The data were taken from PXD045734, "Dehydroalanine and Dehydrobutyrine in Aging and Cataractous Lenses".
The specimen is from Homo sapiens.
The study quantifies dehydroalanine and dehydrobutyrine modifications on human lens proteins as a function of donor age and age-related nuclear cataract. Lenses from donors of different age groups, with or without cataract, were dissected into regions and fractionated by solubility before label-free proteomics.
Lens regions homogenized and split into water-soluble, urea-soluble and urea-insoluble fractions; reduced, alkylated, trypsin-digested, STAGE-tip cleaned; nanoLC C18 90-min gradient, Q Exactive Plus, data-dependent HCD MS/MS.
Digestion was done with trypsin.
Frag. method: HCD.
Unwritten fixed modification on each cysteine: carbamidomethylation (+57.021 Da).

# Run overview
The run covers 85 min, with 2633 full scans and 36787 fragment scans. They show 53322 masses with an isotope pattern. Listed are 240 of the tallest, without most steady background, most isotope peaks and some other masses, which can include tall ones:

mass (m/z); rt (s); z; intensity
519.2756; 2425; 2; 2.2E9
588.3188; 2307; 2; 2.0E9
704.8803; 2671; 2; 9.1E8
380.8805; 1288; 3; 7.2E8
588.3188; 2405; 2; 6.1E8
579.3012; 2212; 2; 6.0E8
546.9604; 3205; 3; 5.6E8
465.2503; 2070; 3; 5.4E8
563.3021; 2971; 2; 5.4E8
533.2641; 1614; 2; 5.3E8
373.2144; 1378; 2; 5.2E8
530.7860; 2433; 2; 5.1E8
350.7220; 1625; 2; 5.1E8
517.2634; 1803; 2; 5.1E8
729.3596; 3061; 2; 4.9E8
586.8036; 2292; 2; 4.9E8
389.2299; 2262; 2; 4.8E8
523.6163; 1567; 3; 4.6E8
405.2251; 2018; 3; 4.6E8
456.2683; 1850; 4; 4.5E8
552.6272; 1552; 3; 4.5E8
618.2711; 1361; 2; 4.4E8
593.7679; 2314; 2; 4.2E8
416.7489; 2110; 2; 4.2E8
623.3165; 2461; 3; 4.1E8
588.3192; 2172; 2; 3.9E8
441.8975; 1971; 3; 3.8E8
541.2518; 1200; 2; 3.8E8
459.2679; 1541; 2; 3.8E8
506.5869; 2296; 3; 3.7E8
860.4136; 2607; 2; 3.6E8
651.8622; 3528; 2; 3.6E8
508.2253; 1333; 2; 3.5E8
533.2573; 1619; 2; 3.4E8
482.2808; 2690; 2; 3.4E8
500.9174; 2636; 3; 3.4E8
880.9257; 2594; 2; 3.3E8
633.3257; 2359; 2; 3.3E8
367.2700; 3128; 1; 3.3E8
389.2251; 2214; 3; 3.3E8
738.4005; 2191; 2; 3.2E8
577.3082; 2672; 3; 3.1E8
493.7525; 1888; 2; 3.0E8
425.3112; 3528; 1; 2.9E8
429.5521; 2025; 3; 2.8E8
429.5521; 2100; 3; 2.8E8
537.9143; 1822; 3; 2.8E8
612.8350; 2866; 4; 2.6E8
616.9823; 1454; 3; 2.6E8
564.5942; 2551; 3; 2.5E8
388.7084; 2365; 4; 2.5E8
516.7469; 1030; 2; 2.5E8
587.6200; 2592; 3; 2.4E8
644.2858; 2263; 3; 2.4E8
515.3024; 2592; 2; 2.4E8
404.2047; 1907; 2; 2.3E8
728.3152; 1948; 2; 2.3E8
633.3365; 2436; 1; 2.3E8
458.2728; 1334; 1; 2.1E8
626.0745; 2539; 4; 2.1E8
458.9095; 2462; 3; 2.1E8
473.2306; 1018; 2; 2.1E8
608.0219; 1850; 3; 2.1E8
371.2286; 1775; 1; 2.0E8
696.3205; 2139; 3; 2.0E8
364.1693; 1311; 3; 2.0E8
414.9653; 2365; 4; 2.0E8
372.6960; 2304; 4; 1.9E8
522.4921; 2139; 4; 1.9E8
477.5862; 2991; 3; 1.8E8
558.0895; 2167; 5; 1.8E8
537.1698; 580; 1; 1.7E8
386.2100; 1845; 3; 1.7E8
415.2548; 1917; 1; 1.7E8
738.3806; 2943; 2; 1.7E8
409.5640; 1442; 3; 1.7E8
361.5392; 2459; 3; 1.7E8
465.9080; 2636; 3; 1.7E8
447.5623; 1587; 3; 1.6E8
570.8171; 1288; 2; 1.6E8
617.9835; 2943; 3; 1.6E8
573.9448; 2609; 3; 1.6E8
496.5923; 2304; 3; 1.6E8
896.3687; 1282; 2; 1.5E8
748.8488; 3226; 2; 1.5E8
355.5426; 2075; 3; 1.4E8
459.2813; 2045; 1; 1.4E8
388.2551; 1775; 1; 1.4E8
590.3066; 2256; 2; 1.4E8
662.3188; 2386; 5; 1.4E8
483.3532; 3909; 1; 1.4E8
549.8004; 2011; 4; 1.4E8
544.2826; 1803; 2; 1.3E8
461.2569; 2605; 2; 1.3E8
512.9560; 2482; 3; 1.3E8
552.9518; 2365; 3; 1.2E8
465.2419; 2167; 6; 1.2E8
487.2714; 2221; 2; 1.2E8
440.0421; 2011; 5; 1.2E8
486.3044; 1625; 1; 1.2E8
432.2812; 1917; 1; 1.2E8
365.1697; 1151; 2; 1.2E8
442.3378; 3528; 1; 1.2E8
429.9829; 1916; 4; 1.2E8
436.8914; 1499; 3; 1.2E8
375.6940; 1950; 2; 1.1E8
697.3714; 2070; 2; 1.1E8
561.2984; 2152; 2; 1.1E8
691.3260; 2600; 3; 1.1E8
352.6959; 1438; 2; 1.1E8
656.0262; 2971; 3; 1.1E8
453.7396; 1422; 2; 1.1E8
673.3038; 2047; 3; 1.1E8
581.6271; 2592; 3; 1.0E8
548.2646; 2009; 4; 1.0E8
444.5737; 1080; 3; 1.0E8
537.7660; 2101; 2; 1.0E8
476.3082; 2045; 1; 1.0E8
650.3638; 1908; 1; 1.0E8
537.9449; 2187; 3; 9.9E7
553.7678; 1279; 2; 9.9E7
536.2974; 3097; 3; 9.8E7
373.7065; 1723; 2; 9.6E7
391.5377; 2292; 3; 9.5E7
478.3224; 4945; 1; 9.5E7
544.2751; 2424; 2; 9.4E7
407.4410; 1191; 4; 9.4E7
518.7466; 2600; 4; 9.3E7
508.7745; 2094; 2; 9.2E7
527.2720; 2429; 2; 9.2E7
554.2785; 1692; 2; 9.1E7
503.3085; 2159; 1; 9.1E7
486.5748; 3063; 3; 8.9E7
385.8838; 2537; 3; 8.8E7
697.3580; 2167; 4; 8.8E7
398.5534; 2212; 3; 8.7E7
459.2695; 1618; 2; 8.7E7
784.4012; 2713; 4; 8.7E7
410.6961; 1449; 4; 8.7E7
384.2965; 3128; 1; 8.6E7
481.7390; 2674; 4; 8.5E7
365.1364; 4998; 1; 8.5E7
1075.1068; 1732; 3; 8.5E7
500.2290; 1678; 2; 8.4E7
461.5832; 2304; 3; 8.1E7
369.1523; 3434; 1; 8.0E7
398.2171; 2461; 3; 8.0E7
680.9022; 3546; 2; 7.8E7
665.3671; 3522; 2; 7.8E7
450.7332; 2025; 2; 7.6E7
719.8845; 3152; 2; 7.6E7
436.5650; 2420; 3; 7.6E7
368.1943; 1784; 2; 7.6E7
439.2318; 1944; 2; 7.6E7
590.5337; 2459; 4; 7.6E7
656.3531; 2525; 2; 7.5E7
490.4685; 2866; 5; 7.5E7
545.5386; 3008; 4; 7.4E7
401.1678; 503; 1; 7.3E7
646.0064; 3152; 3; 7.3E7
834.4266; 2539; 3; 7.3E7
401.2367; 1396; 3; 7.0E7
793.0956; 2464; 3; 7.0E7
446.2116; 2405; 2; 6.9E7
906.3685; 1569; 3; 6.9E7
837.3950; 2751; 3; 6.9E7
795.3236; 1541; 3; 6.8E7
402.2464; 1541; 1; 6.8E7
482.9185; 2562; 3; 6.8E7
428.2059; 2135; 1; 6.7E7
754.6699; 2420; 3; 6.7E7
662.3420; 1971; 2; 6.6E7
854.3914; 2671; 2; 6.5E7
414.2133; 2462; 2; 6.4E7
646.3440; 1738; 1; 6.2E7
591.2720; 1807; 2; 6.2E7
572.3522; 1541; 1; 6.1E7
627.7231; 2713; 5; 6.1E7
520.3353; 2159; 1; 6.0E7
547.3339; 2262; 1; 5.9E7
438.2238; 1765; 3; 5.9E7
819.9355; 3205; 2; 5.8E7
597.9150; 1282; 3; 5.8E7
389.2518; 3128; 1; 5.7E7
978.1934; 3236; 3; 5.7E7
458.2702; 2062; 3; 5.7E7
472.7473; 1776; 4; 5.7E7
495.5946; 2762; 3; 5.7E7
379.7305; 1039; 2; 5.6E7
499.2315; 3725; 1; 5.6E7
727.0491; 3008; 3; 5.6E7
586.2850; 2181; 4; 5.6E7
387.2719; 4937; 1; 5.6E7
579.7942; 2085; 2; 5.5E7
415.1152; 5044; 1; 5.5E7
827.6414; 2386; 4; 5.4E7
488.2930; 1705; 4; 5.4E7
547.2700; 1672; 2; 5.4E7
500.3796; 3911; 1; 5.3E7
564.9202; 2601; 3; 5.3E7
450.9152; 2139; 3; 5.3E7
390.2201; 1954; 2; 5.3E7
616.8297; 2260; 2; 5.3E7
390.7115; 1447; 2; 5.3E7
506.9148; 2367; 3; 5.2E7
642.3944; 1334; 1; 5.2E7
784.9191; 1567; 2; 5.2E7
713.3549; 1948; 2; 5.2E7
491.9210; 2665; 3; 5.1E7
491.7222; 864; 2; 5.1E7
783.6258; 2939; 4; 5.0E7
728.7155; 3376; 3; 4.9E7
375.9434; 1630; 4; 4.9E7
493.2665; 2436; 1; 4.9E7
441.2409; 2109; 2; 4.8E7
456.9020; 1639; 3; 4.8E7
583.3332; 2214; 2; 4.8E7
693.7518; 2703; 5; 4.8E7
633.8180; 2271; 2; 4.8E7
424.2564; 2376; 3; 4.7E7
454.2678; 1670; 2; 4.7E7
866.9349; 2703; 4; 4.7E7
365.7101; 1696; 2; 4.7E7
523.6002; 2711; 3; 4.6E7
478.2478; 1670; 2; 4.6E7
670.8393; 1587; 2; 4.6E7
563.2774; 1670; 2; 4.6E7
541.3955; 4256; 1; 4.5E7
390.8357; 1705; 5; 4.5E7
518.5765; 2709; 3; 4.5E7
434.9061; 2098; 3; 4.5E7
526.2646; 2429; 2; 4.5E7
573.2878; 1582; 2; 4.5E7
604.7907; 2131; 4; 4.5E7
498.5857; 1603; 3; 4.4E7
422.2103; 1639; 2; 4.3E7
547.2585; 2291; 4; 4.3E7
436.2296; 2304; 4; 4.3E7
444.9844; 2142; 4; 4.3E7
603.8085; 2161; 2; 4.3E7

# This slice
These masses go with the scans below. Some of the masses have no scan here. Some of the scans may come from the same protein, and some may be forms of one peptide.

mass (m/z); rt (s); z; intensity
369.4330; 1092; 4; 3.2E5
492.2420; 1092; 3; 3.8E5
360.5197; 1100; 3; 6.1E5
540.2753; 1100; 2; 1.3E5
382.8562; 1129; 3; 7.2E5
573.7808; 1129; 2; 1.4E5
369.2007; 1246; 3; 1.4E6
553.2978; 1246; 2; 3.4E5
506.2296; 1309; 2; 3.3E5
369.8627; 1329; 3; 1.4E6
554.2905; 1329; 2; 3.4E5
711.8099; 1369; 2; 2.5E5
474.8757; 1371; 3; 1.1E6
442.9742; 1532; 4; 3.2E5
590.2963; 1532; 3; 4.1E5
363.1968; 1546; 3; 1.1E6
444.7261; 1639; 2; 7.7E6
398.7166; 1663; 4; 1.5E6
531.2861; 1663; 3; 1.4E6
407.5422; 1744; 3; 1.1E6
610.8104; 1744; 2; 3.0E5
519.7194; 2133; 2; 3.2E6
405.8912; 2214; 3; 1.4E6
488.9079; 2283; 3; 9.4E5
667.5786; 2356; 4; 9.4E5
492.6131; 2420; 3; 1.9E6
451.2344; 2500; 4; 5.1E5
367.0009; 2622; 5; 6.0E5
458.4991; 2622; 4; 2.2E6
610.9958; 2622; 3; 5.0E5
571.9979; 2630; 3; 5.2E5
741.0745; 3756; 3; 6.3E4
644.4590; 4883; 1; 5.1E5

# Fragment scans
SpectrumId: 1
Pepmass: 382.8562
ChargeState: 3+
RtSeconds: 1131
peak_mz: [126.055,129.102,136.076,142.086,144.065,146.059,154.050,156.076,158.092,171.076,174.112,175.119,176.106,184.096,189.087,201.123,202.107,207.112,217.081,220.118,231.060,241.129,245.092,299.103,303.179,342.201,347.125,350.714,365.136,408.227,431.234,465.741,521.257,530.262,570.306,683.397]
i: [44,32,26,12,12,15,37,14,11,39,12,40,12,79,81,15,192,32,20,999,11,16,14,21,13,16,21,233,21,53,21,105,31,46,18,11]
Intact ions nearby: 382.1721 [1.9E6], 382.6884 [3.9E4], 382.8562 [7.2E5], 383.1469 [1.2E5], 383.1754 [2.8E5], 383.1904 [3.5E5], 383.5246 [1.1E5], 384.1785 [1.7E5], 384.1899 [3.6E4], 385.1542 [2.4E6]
Best candidate: SEDDLRQQR
Estimated confidence: 99%
Marked peaks:
y1 175.119
y2 303.179
y3 431.234
y5^2 350.714
y6^2 408.227
y7^2 465.741
y8^2 530.262
b2 217.081
y1-NH3 158.092
y4-NH3 570.306
y5-NH3 683.397
y5-NH3^2 342.201
y8-H2O^2 521.257
a2 189.087

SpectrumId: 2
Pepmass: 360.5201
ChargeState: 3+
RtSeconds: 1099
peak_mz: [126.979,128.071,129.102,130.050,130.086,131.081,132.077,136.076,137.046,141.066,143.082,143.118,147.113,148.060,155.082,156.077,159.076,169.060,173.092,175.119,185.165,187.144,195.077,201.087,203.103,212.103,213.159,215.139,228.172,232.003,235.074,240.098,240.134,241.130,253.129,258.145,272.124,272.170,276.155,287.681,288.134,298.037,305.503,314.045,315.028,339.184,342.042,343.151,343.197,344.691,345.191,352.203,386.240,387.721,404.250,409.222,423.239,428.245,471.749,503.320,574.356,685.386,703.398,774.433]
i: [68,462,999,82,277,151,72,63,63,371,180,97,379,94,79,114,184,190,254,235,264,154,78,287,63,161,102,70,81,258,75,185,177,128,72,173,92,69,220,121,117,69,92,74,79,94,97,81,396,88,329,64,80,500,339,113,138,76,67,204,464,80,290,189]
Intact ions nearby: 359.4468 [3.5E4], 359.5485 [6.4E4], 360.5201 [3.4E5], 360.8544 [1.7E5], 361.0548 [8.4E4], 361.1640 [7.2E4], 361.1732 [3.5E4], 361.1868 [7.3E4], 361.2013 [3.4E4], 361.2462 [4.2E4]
Best candidate: M(+15.99)SAAEAVKEK
Estimated confidence: 99%
Marked peaks:
y1 147.113
y2 276.155
y3 404.250
y4 503.320
y5 574.356
y5^2 287.681
y6 703.398
y6^2 352.203
y7 774.433
y7^2 387.721
y8^2 423.239
b2 235.074
y1-H2O 129.102
y1-NH3 130.086
y2-H2O 258.145
y3-H2O 386.240
y6-H2O 685.386
y6-H2O^2 343.197
parent-CH4SO^3 339.184
int(AAE) 272.124

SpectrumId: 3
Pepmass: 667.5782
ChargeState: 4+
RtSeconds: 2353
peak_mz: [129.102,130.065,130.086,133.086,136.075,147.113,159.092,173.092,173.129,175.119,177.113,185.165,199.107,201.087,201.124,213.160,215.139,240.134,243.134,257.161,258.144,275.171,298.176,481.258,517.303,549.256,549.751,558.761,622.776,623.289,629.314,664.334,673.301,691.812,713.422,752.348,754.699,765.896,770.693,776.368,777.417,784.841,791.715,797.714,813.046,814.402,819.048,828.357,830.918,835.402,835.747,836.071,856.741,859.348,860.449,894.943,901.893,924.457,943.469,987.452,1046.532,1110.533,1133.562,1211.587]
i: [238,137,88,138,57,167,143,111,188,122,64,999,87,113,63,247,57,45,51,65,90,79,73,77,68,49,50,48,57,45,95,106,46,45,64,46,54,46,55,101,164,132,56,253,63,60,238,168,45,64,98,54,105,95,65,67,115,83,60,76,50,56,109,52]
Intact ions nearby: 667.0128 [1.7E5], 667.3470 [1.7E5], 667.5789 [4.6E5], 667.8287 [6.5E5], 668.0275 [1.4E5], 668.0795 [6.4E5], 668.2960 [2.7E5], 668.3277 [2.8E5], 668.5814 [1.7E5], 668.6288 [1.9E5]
Best candidate: VIETNRENDKQETWM(+15.99)LM(+15.99)ELQK
Estimated confidence: 99%
Marked peaks:
y1 147.113
y2 275.171
y4 517.303
y5 664.334
y6 777.417
y7 924.457
y8 1110.533
y9 1211.587
y19^3 819.048
y20^3 856.741
b2 213.160
y1-H2O 129.102
y1-NH3 130.086
y2-H2O 257.161
y2-NH3 258.144
y6-CH4SO 713.422
y7-CH4SO 860.449
y8-CH4SO 1046.532
a2 185.165
imm. W 159.092

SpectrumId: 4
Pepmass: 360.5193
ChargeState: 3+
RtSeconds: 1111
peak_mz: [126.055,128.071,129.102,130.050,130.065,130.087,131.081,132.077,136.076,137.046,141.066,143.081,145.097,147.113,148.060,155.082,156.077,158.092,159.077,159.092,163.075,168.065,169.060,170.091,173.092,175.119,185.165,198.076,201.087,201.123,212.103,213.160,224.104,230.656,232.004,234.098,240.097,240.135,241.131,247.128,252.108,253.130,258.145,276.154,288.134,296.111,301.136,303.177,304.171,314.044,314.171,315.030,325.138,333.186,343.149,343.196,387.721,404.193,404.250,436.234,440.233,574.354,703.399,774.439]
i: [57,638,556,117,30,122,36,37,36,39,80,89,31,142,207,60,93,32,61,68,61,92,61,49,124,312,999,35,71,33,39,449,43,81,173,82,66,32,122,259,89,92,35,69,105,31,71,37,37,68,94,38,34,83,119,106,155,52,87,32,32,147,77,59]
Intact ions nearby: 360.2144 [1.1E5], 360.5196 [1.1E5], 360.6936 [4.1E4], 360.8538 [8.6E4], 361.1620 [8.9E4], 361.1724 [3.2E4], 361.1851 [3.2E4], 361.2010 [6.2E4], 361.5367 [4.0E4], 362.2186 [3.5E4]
Same precursor as scan 2 and at about the same time. Recurring here: scan 2's y1, y2, y3, y5, y6, y7 and y7^2.
Best candidate: M(+15.99)SAAEAVKEK
Estimated confidence: 90%
Marked peaks:
y1 147.113
y2 276.154
y3 404.250
y5 574.354
y6 703.399
y7 774.439
y7^2 387.721
y1-H2O 129.102
y1-NH3 130.087
y2-H2O 258.145
y6-H2O^2 343.196

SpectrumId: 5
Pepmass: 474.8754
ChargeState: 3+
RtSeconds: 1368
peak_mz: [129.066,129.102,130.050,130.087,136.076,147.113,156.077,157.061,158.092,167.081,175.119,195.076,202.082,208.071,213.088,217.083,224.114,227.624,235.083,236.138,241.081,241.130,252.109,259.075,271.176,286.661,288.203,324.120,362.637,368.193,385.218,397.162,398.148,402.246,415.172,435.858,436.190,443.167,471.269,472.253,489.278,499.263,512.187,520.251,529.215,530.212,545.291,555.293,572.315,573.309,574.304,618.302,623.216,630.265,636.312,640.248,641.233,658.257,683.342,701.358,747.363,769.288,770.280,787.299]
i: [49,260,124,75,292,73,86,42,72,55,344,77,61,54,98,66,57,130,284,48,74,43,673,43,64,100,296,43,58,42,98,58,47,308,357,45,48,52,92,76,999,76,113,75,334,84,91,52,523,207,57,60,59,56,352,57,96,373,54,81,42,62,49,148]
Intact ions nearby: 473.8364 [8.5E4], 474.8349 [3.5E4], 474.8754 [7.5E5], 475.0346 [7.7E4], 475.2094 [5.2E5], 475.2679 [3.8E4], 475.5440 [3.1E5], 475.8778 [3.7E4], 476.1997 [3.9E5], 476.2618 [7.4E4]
Best candidate: NHYNEEM(+15.99)SNLR
Estimated confidence: 99%
Marked peaks:
y1 175.119
y2 288.203
y3 402.246
y4 489.278
y5 636.312
b2 252.109
b3 415.172
b4 529.215
b5 658.257
b6 787.299
y1-NH3 158.092
y2-NH3 271.176
y3-NH3 385.218
y4-H2O 471.269
y4-NH3 472.253
y4-H2O^2 236.138
y5-CH4SO 572.315
y5-H2O 618.302
y6-CH4SO 701.358
b2-NH3 235.083
b3-H2O 397.162
b3-NH3 398.148
b4-NH3 512.187
b5-H2O 640.248
b5-NH3 641.233
b6-H2O 769.288
b6-NH3 770.280
a2 224.114
a5 630.265
int(SN) 202.082
imm. Y 136.076

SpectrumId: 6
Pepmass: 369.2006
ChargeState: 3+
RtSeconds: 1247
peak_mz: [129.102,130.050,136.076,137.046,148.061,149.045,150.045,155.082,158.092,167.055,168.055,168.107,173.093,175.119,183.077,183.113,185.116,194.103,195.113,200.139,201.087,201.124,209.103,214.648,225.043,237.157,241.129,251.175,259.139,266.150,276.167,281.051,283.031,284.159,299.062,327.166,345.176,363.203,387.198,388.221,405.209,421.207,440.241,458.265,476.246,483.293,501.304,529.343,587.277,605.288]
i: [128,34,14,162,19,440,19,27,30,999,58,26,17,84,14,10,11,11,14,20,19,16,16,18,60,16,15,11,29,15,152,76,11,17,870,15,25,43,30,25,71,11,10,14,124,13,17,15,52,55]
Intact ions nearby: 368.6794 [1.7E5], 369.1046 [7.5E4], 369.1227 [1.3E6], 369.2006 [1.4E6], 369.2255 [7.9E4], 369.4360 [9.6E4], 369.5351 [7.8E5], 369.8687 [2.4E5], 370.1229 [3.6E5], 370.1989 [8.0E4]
Best candidate: AKSTLEAETR
Estimated confidence: 99%
Marked peaks:
y1 175.119
y2 276.167
y3 405.209
y4 476.246
y5 605.288
b2 200.139
b4 388.221
b5 501.304
y1-NH3 158.092
y2-NH3 259.139
y3-H2O 387.198
y3-H2O^2 194.103
y5-H2O 587.277
b2-NH3 183.113
b5-H2O 483.293

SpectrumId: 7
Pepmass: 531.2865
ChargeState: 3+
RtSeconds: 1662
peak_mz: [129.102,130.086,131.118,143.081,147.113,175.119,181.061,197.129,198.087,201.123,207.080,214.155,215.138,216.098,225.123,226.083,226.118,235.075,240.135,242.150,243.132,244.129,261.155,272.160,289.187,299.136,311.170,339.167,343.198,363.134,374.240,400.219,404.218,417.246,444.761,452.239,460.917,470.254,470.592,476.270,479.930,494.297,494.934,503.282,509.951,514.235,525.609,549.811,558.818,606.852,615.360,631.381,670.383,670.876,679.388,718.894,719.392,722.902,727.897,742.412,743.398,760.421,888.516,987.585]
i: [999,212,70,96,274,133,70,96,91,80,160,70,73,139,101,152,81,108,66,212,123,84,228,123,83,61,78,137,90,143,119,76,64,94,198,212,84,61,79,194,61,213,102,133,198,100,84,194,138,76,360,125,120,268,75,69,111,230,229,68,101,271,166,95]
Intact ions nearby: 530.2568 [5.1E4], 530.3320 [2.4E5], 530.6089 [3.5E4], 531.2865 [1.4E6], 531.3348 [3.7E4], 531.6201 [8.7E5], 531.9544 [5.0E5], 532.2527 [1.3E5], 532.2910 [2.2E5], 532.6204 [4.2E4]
Best candidate: M(+15.99)SQLEVKEKELNK
Estimated confidence: 99%
Marked peaks:
y1 147.113
y2 261.155
y3 374.240
y4 503.282
y5 631.381
y6 760.421
y7 888.516
y7^2 444.761
y8 987.585
y8^2 494.297
y9^2 558.818
y10^2 615.360
y11^2 679.388
y12^2 722.902
b2 235.075
b3 363.134
y1-H2O 129.102
y1-NH3 130.086
y2-NH3 244.129
y6-H2O 742.412
y6-NH3 743.398
y9-H2O^2 549.811
y10-NH3^2 606.852
y11-H2O^2 670.383
y11-NH3^2 670.876
b3-CH4SO 299.136
a2 207.080
parent-CH4SO^3 509.951
parent-NH3^3 525.609
int(SQ-H2O) 198.087
int(QL-CO) 214.155
int(SQ) 216.098
int(QL) 242.150

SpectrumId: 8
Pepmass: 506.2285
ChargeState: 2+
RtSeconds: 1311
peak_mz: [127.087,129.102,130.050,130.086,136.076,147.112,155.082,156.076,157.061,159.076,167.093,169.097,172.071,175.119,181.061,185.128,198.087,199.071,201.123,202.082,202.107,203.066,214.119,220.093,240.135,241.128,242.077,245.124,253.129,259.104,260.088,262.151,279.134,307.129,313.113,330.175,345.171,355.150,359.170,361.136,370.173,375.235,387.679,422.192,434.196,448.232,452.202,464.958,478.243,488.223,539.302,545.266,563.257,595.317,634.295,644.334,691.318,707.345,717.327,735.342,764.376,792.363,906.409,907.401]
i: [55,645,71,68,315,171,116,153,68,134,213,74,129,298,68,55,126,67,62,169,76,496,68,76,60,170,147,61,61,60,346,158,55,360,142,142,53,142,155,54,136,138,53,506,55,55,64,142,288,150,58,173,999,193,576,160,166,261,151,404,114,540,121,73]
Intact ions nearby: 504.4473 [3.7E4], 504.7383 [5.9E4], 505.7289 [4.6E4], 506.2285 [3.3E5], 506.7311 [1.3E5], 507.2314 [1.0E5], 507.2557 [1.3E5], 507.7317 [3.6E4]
Best candidate: RGSFDATGNS
Estimated confidence: 99%
Marked peaks:
y2 220.093
b4 448.232
b5 563.257
b6 634.295
b7 735.342
b8 792.363
b9 906.409
y2-H2O 202.082
y2-NH3 203.066
y3-H2O 259.104
y3-NH3 260.088
y4-NH3 361.136
b7-H2O 717.327
b7-H2O^2 359.170
b8-H2O^2 387.679
a7 707.345

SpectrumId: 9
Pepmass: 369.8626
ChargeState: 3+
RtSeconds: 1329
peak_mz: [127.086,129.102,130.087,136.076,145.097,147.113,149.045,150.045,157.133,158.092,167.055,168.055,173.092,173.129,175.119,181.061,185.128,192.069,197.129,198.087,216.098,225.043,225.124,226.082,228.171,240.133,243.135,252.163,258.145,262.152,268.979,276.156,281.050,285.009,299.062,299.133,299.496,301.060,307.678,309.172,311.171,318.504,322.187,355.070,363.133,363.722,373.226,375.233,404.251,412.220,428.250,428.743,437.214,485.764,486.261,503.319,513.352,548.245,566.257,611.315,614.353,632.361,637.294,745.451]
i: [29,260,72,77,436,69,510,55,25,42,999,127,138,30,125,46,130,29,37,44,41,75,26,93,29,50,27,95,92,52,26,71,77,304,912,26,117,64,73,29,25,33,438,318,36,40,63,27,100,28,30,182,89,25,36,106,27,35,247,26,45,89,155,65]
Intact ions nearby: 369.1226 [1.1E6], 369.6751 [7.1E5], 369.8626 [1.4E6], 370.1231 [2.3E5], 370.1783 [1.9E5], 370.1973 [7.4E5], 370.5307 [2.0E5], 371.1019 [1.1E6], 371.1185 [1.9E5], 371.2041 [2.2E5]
Compared with scan 7, this peptide measures about 484.27 Da lighter. The peaks in common include scan 7's b3 and y1. Shifted by that mass, divided by the ion's charge: scan 7's y6 to 276.156 (y2 here), y7 to 404.251 (y3 here), y8 to 503.319 (y4 here), y8^2 to 252.163 (y4^2 here), y10^2 to 373.226 (y6^2 here).
Best candidate: M(+15.99)SQLEVKEK
Estimated confidence: 99%
Marked peaks:
y1 147.113
y2 276.156
y3 404.251
y4 503.319
y4^2 252.163
y5 632.361
y6 745.451
y6^2 373.226
b3 363.133
y1-H2O 129.102
y1-NH3 130.087
y2-H2O 258.145
y5-H2O 614.353
y5-H2O^2 307.678
y7-H2O^2 428.250
y7-NH3^2 428.743
b3-CH4SO 299.133
b4-CH4SO 412.220

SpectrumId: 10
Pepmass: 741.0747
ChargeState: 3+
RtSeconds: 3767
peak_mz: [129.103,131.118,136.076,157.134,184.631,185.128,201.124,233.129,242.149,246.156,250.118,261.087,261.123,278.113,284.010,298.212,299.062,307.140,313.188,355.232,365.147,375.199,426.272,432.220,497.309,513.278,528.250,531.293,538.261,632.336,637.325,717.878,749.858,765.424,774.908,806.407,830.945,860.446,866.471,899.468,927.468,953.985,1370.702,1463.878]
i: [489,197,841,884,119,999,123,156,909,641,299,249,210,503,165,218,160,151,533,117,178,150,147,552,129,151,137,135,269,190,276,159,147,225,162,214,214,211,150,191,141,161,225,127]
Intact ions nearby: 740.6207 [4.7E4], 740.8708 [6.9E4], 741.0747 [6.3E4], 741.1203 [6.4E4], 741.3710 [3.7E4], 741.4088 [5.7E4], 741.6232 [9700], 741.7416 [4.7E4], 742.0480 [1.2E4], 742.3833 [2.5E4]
Best candidate: ALLQAILQTEDM(+15.99)LKVYEAR
Estimated confidence: 99%
Marked peaks:
y2 246.156
y3 375.199
y4 538.261
y5 637.325
y6 765.424
y8^2 513.278
y12^2 749.858
y13^2 806.407
b2 185.128
b3 298.212
b4 426.272
b5 497.309
y4-NH3^2 261.123
y16-NH3^2 953.985
a2 157.134
int(LQ) 242.149
int(LQA) 313.188
int(LLQ) 355.232
imm. Y 136.076

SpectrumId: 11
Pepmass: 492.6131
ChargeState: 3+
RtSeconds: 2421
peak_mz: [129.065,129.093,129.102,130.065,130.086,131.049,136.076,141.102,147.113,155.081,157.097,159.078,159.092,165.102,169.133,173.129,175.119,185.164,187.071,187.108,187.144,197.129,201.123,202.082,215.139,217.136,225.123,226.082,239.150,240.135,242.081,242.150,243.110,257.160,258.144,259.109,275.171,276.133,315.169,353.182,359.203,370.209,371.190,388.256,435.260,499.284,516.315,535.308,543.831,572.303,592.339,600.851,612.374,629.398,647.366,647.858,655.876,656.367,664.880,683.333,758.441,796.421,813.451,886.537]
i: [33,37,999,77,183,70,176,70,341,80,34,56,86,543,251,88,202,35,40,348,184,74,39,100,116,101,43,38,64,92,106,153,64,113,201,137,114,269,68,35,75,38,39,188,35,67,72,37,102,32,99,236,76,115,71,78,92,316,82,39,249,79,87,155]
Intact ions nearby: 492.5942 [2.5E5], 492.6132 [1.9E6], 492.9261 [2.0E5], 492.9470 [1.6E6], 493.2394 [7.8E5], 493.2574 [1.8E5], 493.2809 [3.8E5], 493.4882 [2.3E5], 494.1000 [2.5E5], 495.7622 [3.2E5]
Best candidate: FQNSLKELQLQK
Estimated confidence: 99%
Marked peaks:
y1 147.113
y2 275.171
y3 388.256
y4 516.315
y5 629.398
y6 758.441
y7 886.537
y9^2 543.831
y10^2 600.851
y11^2 664.880
b2 276.133
y1-H2O 129.102
y1-NH3 130.086
y2-H2O 257.160
y2-NH3 258.144
y4-NH3 499.284
y5-NH3 612.374
y7-NH3^2 435.260
y10-NH3^2 592.339
y11-H2O^2 655.876
b2-NH3 259.109
int(NSL) 315.169
int(ELQ-H2O) 353.182
int(QLQ) 370.209
int(ELQ) 371.190

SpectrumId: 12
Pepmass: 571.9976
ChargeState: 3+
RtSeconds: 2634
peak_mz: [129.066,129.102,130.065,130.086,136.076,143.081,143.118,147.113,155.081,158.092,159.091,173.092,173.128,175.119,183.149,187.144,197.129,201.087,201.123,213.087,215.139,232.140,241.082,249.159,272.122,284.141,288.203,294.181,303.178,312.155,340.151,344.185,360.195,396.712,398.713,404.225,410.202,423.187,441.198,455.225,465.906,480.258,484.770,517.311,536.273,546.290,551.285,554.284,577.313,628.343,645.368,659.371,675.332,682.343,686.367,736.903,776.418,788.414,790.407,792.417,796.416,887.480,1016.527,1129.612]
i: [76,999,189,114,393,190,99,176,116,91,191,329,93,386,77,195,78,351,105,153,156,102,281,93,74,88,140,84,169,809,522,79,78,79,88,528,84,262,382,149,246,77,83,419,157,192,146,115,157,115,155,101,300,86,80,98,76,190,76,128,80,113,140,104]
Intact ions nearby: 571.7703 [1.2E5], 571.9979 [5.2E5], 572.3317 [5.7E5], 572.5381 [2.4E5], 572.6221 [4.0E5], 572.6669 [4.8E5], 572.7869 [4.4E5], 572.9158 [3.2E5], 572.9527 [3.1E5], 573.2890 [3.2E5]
Best candidate: LKNTKIEVLEEELR
Estimated confidence: 90%
Marked peaks:
y1 175.119
y2 288.203
y4 546.290
y5 675.332
y6 788.414
y7 887.480
y8 1016.527
y9 1129.612
y12^2 736.903
y1-NH3 158.092

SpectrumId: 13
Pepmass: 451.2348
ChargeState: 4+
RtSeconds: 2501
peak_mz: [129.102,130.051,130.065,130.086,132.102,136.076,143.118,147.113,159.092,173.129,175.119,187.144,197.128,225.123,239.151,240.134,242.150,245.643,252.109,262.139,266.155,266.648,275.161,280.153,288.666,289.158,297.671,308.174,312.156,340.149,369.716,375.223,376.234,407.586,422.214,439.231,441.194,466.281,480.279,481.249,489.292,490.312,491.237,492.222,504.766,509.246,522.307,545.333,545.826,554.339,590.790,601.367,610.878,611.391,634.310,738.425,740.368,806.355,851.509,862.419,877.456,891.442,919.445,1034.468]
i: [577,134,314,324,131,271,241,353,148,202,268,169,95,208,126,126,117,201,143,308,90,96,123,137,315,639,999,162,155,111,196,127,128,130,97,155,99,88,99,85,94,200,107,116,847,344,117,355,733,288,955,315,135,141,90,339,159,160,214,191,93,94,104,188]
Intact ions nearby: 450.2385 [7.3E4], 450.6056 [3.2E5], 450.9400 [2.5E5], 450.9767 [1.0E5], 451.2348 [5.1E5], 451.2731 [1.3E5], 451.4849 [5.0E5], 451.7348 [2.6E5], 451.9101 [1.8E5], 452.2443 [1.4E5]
Best candidate: GIHNSIGDYRWQLDK
Estimated confidence: 99%
Marked peaks:
y1 147.113
y2 262.139
y3 375.223
y7^2 504.766
y9^2 590.790
b3 308.174
b4 422.214
b5 509.246
y1-H2O 129.102
y1-NH3 130.086
b5-H2O 491.237
b5-NH3 492.222
a2 143.118
a5 481.249
int(YRWQ) 634.310
imm. Y 136.076
imm. W 159.092

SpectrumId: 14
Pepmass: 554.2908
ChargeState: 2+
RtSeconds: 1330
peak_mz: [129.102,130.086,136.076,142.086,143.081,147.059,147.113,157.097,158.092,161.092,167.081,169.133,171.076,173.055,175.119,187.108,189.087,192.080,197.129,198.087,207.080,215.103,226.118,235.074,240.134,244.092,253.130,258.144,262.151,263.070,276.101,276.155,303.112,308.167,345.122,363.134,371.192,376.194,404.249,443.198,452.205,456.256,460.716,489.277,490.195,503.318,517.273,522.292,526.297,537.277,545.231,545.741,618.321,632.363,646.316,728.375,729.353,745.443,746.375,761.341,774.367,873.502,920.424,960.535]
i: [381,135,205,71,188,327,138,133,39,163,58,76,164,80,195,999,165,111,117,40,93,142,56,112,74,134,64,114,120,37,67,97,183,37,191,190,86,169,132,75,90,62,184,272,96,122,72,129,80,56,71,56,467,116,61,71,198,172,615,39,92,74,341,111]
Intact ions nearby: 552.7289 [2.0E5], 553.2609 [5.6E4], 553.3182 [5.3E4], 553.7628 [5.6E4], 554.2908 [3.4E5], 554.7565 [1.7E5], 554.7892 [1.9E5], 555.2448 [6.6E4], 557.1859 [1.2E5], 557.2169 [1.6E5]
Same neutral mass as scan 9, at another charge and at about the same time. Shared peaks include scan 9's b3, y1, y2, y3, y4, y5 and y6.
Best candidate: M(+15.99)SQLEVKEK
Estimated confidence: 99%
Marked peaks:
y1 147.113
y2 276.155
y3 404.249
y4 503.318
y5 632.363
y6 745.443
y7 873.502
y8 960.535
b2 235.074
b3 363.134
y1-H2O 129.102
y1-NH3 130.086
y2-H2O 258.144
y5-NH3^2 308.167
b2-CH4SO 171.076
b3-H2O 345.122
a2 207.080
parent-CH4SO^2 522.292

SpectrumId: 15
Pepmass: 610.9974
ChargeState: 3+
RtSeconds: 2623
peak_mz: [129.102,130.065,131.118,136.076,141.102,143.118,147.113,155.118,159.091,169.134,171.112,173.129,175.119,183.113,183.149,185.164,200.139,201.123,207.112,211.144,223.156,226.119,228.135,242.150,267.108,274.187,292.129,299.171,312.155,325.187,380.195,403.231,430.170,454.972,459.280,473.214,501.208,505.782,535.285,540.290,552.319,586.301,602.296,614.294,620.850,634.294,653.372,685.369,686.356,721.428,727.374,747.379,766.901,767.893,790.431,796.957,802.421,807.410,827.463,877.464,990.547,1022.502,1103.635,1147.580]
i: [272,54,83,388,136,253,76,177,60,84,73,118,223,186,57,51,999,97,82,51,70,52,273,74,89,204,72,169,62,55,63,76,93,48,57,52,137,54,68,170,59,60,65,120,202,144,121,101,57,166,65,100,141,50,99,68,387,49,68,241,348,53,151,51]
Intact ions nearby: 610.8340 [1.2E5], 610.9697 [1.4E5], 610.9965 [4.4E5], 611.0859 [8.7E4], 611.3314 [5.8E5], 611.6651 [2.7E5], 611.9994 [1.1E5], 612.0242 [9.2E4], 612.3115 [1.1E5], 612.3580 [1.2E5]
Best candidate: NIAYEHILSHLHEVR
Estimated confidence: 99%
Marked peaks:
y1 175.119
y2 274.187
y3 403.231
y4 540.290
y5 653.372
y6 790.431
y7 877.464
y8 990.547
y9 1103.635
y9^2 552.319
y10^2 620.850
y11^2 685.369
y12^2 766.901
y13^2 802.421
y13^3 535.285
b2 228.135
b3 299.171
a2 200.139
int(LS-CO) 173.129
int(LS-H2O) 183.113
int(LS) 201.123
int(EH) 267.108
int(EHI) 380.195
int(YEH) 430.170
int(AYEH) 501.208
imm. Y 136.076

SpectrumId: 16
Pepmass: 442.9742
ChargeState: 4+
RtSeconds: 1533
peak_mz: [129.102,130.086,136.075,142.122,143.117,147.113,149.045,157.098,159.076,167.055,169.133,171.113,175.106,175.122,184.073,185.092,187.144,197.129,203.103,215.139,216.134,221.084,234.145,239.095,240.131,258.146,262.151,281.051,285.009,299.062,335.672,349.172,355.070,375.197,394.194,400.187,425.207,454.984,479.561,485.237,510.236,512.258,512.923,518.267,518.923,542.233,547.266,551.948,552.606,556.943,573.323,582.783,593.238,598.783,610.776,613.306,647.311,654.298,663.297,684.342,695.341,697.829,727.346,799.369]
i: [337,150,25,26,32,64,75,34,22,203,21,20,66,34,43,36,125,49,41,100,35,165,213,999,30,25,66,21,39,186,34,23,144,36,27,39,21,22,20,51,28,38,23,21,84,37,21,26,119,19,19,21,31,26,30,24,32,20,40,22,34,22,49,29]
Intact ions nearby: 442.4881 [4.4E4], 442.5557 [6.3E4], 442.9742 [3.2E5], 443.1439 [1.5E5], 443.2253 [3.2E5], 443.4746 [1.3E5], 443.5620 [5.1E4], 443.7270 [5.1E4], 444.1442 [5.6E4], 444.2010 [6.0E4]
Best candidate: TTIKEISM(+15.99)QKEDDSK
Estimated confidence: 99%
Marked peaks:
y1 147.113
y2 234.145
y3 349.172
y5 593.238
y7^2 425.207
y9^2 542.233
y10^2 598.783
y11^2 663.297
y12^2 727.346
y12^3 485.237
b2 203.103
b5 573.323
y1-H2O 129.102
y1-NH3 130.086
y2-H2O 216.134
y9-CH4SO^2 510.236
y11-H2O^2 654.298
b2-H2O 185.092
a2 175.106

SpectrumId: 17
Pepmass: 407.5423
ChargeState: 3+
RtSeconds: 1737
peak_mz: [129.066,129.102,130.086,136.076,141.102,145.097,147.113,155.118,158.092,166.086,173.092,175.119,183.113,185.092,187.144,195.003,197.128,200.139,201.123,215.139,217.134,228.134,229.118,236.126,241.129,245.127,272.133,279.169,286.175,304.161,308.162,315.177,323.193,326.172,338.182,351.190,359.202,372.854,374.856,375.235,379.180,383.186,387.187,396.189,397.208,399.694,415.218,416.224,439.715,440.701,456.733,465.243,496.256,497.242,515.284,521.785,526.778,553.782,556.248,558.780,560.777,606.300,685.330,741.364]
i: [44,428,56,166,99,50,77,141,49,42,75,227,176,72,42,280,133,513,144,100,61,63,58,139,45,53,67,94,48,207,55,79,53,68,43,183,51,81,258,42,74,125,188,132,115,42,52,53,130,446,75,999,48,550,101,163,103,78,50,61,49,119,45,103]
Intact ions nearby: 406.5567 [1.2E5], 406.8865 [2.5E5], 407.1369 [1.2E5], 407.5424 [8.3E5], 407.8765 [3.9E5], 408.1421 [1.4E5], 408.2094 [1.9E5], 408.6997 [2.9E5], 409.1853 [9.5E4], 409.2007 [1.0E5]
Best candidate: NLIDRETGM(+15.99)R
Estimated confidence: 90%
Marked peaks:
y1 175.119
y3 379.180
y6^2 383.186
y7^2 440.701
y8^2 497.242
y9^2 553.782
b2 228.134
y1-NH3 158.092
y3-CH4SO 315.177
y4-CH4SO 416.224
y6-CH4SO^2 351.190
y8-CH4SO^2 465.243
y9-CH4SO^2 521.785
a2 200.139

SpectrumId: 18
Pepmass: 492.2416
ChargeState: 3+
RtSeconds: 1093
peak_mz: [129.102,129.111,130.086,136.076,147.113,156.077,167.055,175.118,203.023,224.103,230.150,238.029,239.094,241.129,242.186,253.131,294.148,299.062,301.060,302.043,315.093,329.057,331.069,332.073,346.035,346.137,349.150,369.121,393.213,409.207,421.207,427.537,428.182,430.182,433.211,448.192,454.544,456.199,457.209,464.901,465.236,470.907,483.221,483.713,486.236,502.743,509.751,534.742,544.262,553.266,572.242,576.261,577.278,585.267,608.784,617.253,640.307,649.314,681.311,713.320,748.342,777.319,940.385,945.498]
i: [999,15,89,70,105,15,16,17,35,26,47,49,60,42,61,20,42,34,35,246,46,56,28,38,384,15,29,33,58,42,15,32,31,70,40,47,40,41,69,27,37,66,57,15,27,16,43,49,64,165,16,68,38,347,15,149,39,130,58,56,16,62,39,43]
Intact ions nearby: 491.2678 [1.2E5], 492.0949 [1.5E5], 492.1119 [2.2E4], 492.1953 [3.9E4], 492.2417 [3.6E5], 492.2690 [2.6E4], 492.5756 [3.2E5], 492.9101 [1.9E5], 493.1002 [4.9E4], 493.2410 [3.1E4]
Best candidate: LKTM(+15.99)RQEDYM(+15.99)K
Estimated confidence: 99%
Marked peaks:
y1 147.113
y2 294.148
y3 457.209
y4 572.242
y10^2 681.311
y10^3 454.544
b2 242.186
b8^2 509.751
y1-H2O 129.102
y1-NH3 130.086
y2-CH4SO 230.150
y3-CH4SO 393.213
y10-CH4SO^2 649.314
parent-CH4SO^3 470.907
parent-H2O^3 486.236
imm. Y 136.076

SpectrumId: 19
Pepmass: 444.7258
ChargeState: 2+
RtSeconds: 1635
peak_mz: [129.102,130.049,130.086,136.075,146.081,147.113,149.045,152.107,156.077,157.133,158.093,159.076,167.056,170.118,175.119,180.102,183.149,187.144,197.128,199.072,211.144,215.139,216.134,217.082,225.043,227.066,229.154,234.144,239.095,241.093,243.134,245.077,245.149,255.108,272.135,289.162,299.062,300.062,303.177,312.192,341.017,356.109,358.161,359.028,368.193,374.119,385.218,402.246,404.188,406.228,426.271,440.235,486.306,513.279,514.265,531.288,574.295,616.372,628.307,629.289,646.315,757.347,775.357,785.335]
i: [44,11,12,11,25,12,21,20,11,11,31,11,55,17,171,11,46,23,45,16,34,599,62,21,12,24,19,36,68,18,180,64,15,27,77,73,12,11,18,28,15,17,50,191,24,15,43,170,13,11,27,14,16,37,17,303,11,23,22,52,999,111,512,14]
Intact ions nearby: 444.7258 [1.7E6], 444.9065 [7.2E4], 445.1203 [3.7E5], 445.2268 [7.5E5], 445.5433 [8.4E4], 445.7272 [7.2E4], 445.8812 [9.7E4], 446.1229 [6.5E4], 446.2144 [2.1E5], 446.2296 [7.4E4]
Best candidate: LEDELNR
Estimated confidence: 99%
Marked peaks:
y1 175.119
y2 289.162
y3 402.246
y4 531.288
y5 646.315
y6 775.357
b2 243.134
b3 358.161
y1-NH3 158.093
y2-NH3 272.135
y3-NH3 385.218
y4-H2O 513.279
y4-NH3 514.265
y5-H2O 628.307
y5-NH3 629.289
y6-H2O 757.347
a2 215.139
int(ED-CO) 217.082
int(ED-H2O) 227.066
int(ED) 245.077
int(EDE-H2O) 356.109
int(EDE) 374.119

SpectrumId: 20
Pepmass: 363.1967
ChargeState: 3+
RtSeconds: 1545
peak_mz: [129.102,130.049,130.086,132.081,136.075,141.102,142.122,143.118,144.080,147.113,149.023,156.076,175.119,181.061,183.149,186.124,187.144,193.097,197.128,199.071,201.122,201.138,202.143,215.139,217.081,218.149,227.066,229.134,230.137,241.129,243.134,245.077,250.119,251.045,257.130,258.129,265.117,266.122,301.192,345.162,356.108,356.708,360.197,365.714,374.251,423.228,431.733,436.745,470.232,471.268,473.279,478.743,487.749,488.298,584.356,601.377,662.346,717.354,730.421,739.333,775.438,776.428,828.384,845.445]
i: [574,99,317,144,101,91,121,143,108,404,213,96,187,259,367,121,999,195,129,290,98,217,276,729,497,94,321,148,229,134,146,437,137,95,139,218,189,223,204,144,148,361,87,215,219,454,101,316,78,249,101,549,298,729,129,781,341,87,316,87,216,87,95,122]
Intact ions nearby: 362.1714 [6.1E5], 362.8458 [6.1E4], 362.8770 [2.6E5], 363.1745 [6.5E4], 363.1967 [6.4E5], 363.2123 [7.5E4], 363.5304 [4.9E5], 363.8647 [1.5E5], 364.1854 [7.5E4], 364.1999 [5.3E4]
Compared with scan 19, the neutral mass is about 199.13 Da heavier. Shared peaks include scan 19's b2. Shifted by that mass: that scan's y1 to 374.251 (y3 here), y2 to 488.298 (y4 here), y3 to 601.377 (y5 here), y4 to 730.421 (y6 here), y5 to 845.445 (y7 here).
Best candidate: LEDELNRAK
Estimated confidence: 99%
Marked peaks:
y1 147.113
y2 218.149
y3 374.251
y4 488.298
y5 601.377
y5^2 301.192
y6 730.421
y6^2 365.714
y7 845.445
y7^2 423.228
y8^2 487.749
b2 243.134
y1-H2O 129.102
y1-NH3 130.086
y2-NH3 201.122
y4-NH3 471.268
y5-NH3 584.356
y6-H2O^2 356.708
y8-H2O^2 478.743
a2 215.139
int(ED-CO) 217.081
int(ED-H2O) 227.066
int(ED) 245.077

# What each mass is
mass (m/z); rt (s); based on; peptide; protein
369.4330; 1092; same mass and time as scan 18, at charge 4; LKTM(+15.99)RQEDYM(+15.99)K; DSP
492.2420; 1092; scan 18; LKTM(+15.99)RQEDYM(+15.99)K; DSP
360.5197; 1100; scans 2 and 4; M(+15.99)SAAEAVKEK; DSP
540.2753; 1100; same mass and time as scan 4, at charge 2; M(+15.99)SAAEAVKEK; DSP
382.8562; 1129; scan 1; SEDDLRQQR; DSP
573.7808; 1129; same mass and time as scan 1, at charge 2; SEDDLRQQR; DSP
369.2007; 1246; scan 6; AKSTLEAETR; DSP
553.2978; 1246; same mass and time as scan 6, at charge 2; AKSTLEAETR; DSP
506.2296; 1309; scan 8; RGSFDATGNS; DSP
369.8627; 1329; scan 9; M(+15.99)SQLEVKEK; DSP
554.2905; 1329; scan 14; M(+15.99)SQLEVKEK; DSP
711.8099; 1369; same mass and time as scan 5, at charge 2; NHYNEEM(+15.99)SNLR; DSP
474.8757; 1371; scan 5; NHYNEEM(+15.99)SNLR; DSP
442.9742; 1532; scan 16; TTIKEISM(+15.99)QKEDDSK; DSP
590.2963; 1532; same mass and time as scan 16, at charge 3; TTIKEISM(+15.99)QKEDDSK; DSP
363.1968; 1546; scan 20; LEDELNRAK; DSP
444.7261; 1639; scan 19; LEDELNR; DSP (or a close relative)
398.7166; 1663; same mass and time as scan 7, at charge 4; M(+15.99)SQLEVKEKELNK; DSP
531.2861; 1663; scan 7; M(+15.99)SQLEVKEKELNK; DSP
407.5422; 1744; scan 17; NLIDRETGM(+15.99)R; DSP
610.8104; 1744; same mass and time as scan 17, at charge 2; NLIDRETGM(+15.99)R; DSP
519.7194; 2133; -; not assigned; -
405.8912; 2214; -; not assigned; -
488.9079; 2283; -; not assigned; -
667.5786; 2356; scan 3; VIETNRENDKQETWM(+15.99)LM(+15.99)ELQK; DSP
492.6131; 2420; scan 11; FQNSLKELQLQK; DSP
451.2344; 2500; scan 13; GIHNSIGDYRWQLDK; DSP
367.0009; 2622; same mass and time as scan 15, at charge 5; NIAYEHILSHLHEVR; CA14
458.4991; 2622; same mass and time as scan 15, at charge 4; NIAYEHILSHLHEVR; CA14
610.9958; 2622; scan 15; NIAYEHILSHLHEVR; CA14
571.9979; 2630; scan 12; LKNTKIEVLEEELR; DSP
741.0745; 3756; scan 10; ALLQAILQTEDM(+15.99)LKVYEAR; DSP
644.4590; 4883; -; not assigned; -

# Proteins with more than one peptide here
- Scans 1, 2, 3, 4, 5, 6, 7, 8, 9, 10, 11, 12, 13, 14, 16, 17, 18, 19 and 20: 17 peptides of Desmoplakin (DSP, P15924). These scans cover residues 223-237, 316-328, 568-578, 654-674, 772-790, 1029-1042, 1197-1207, 1219-1233, 1559-1570, 1629-1637, 1832-1848, 2114-2123, 2707-2716 and 2847-2856 of its 2871 residues. 1 of the peptides could also come from a close relative.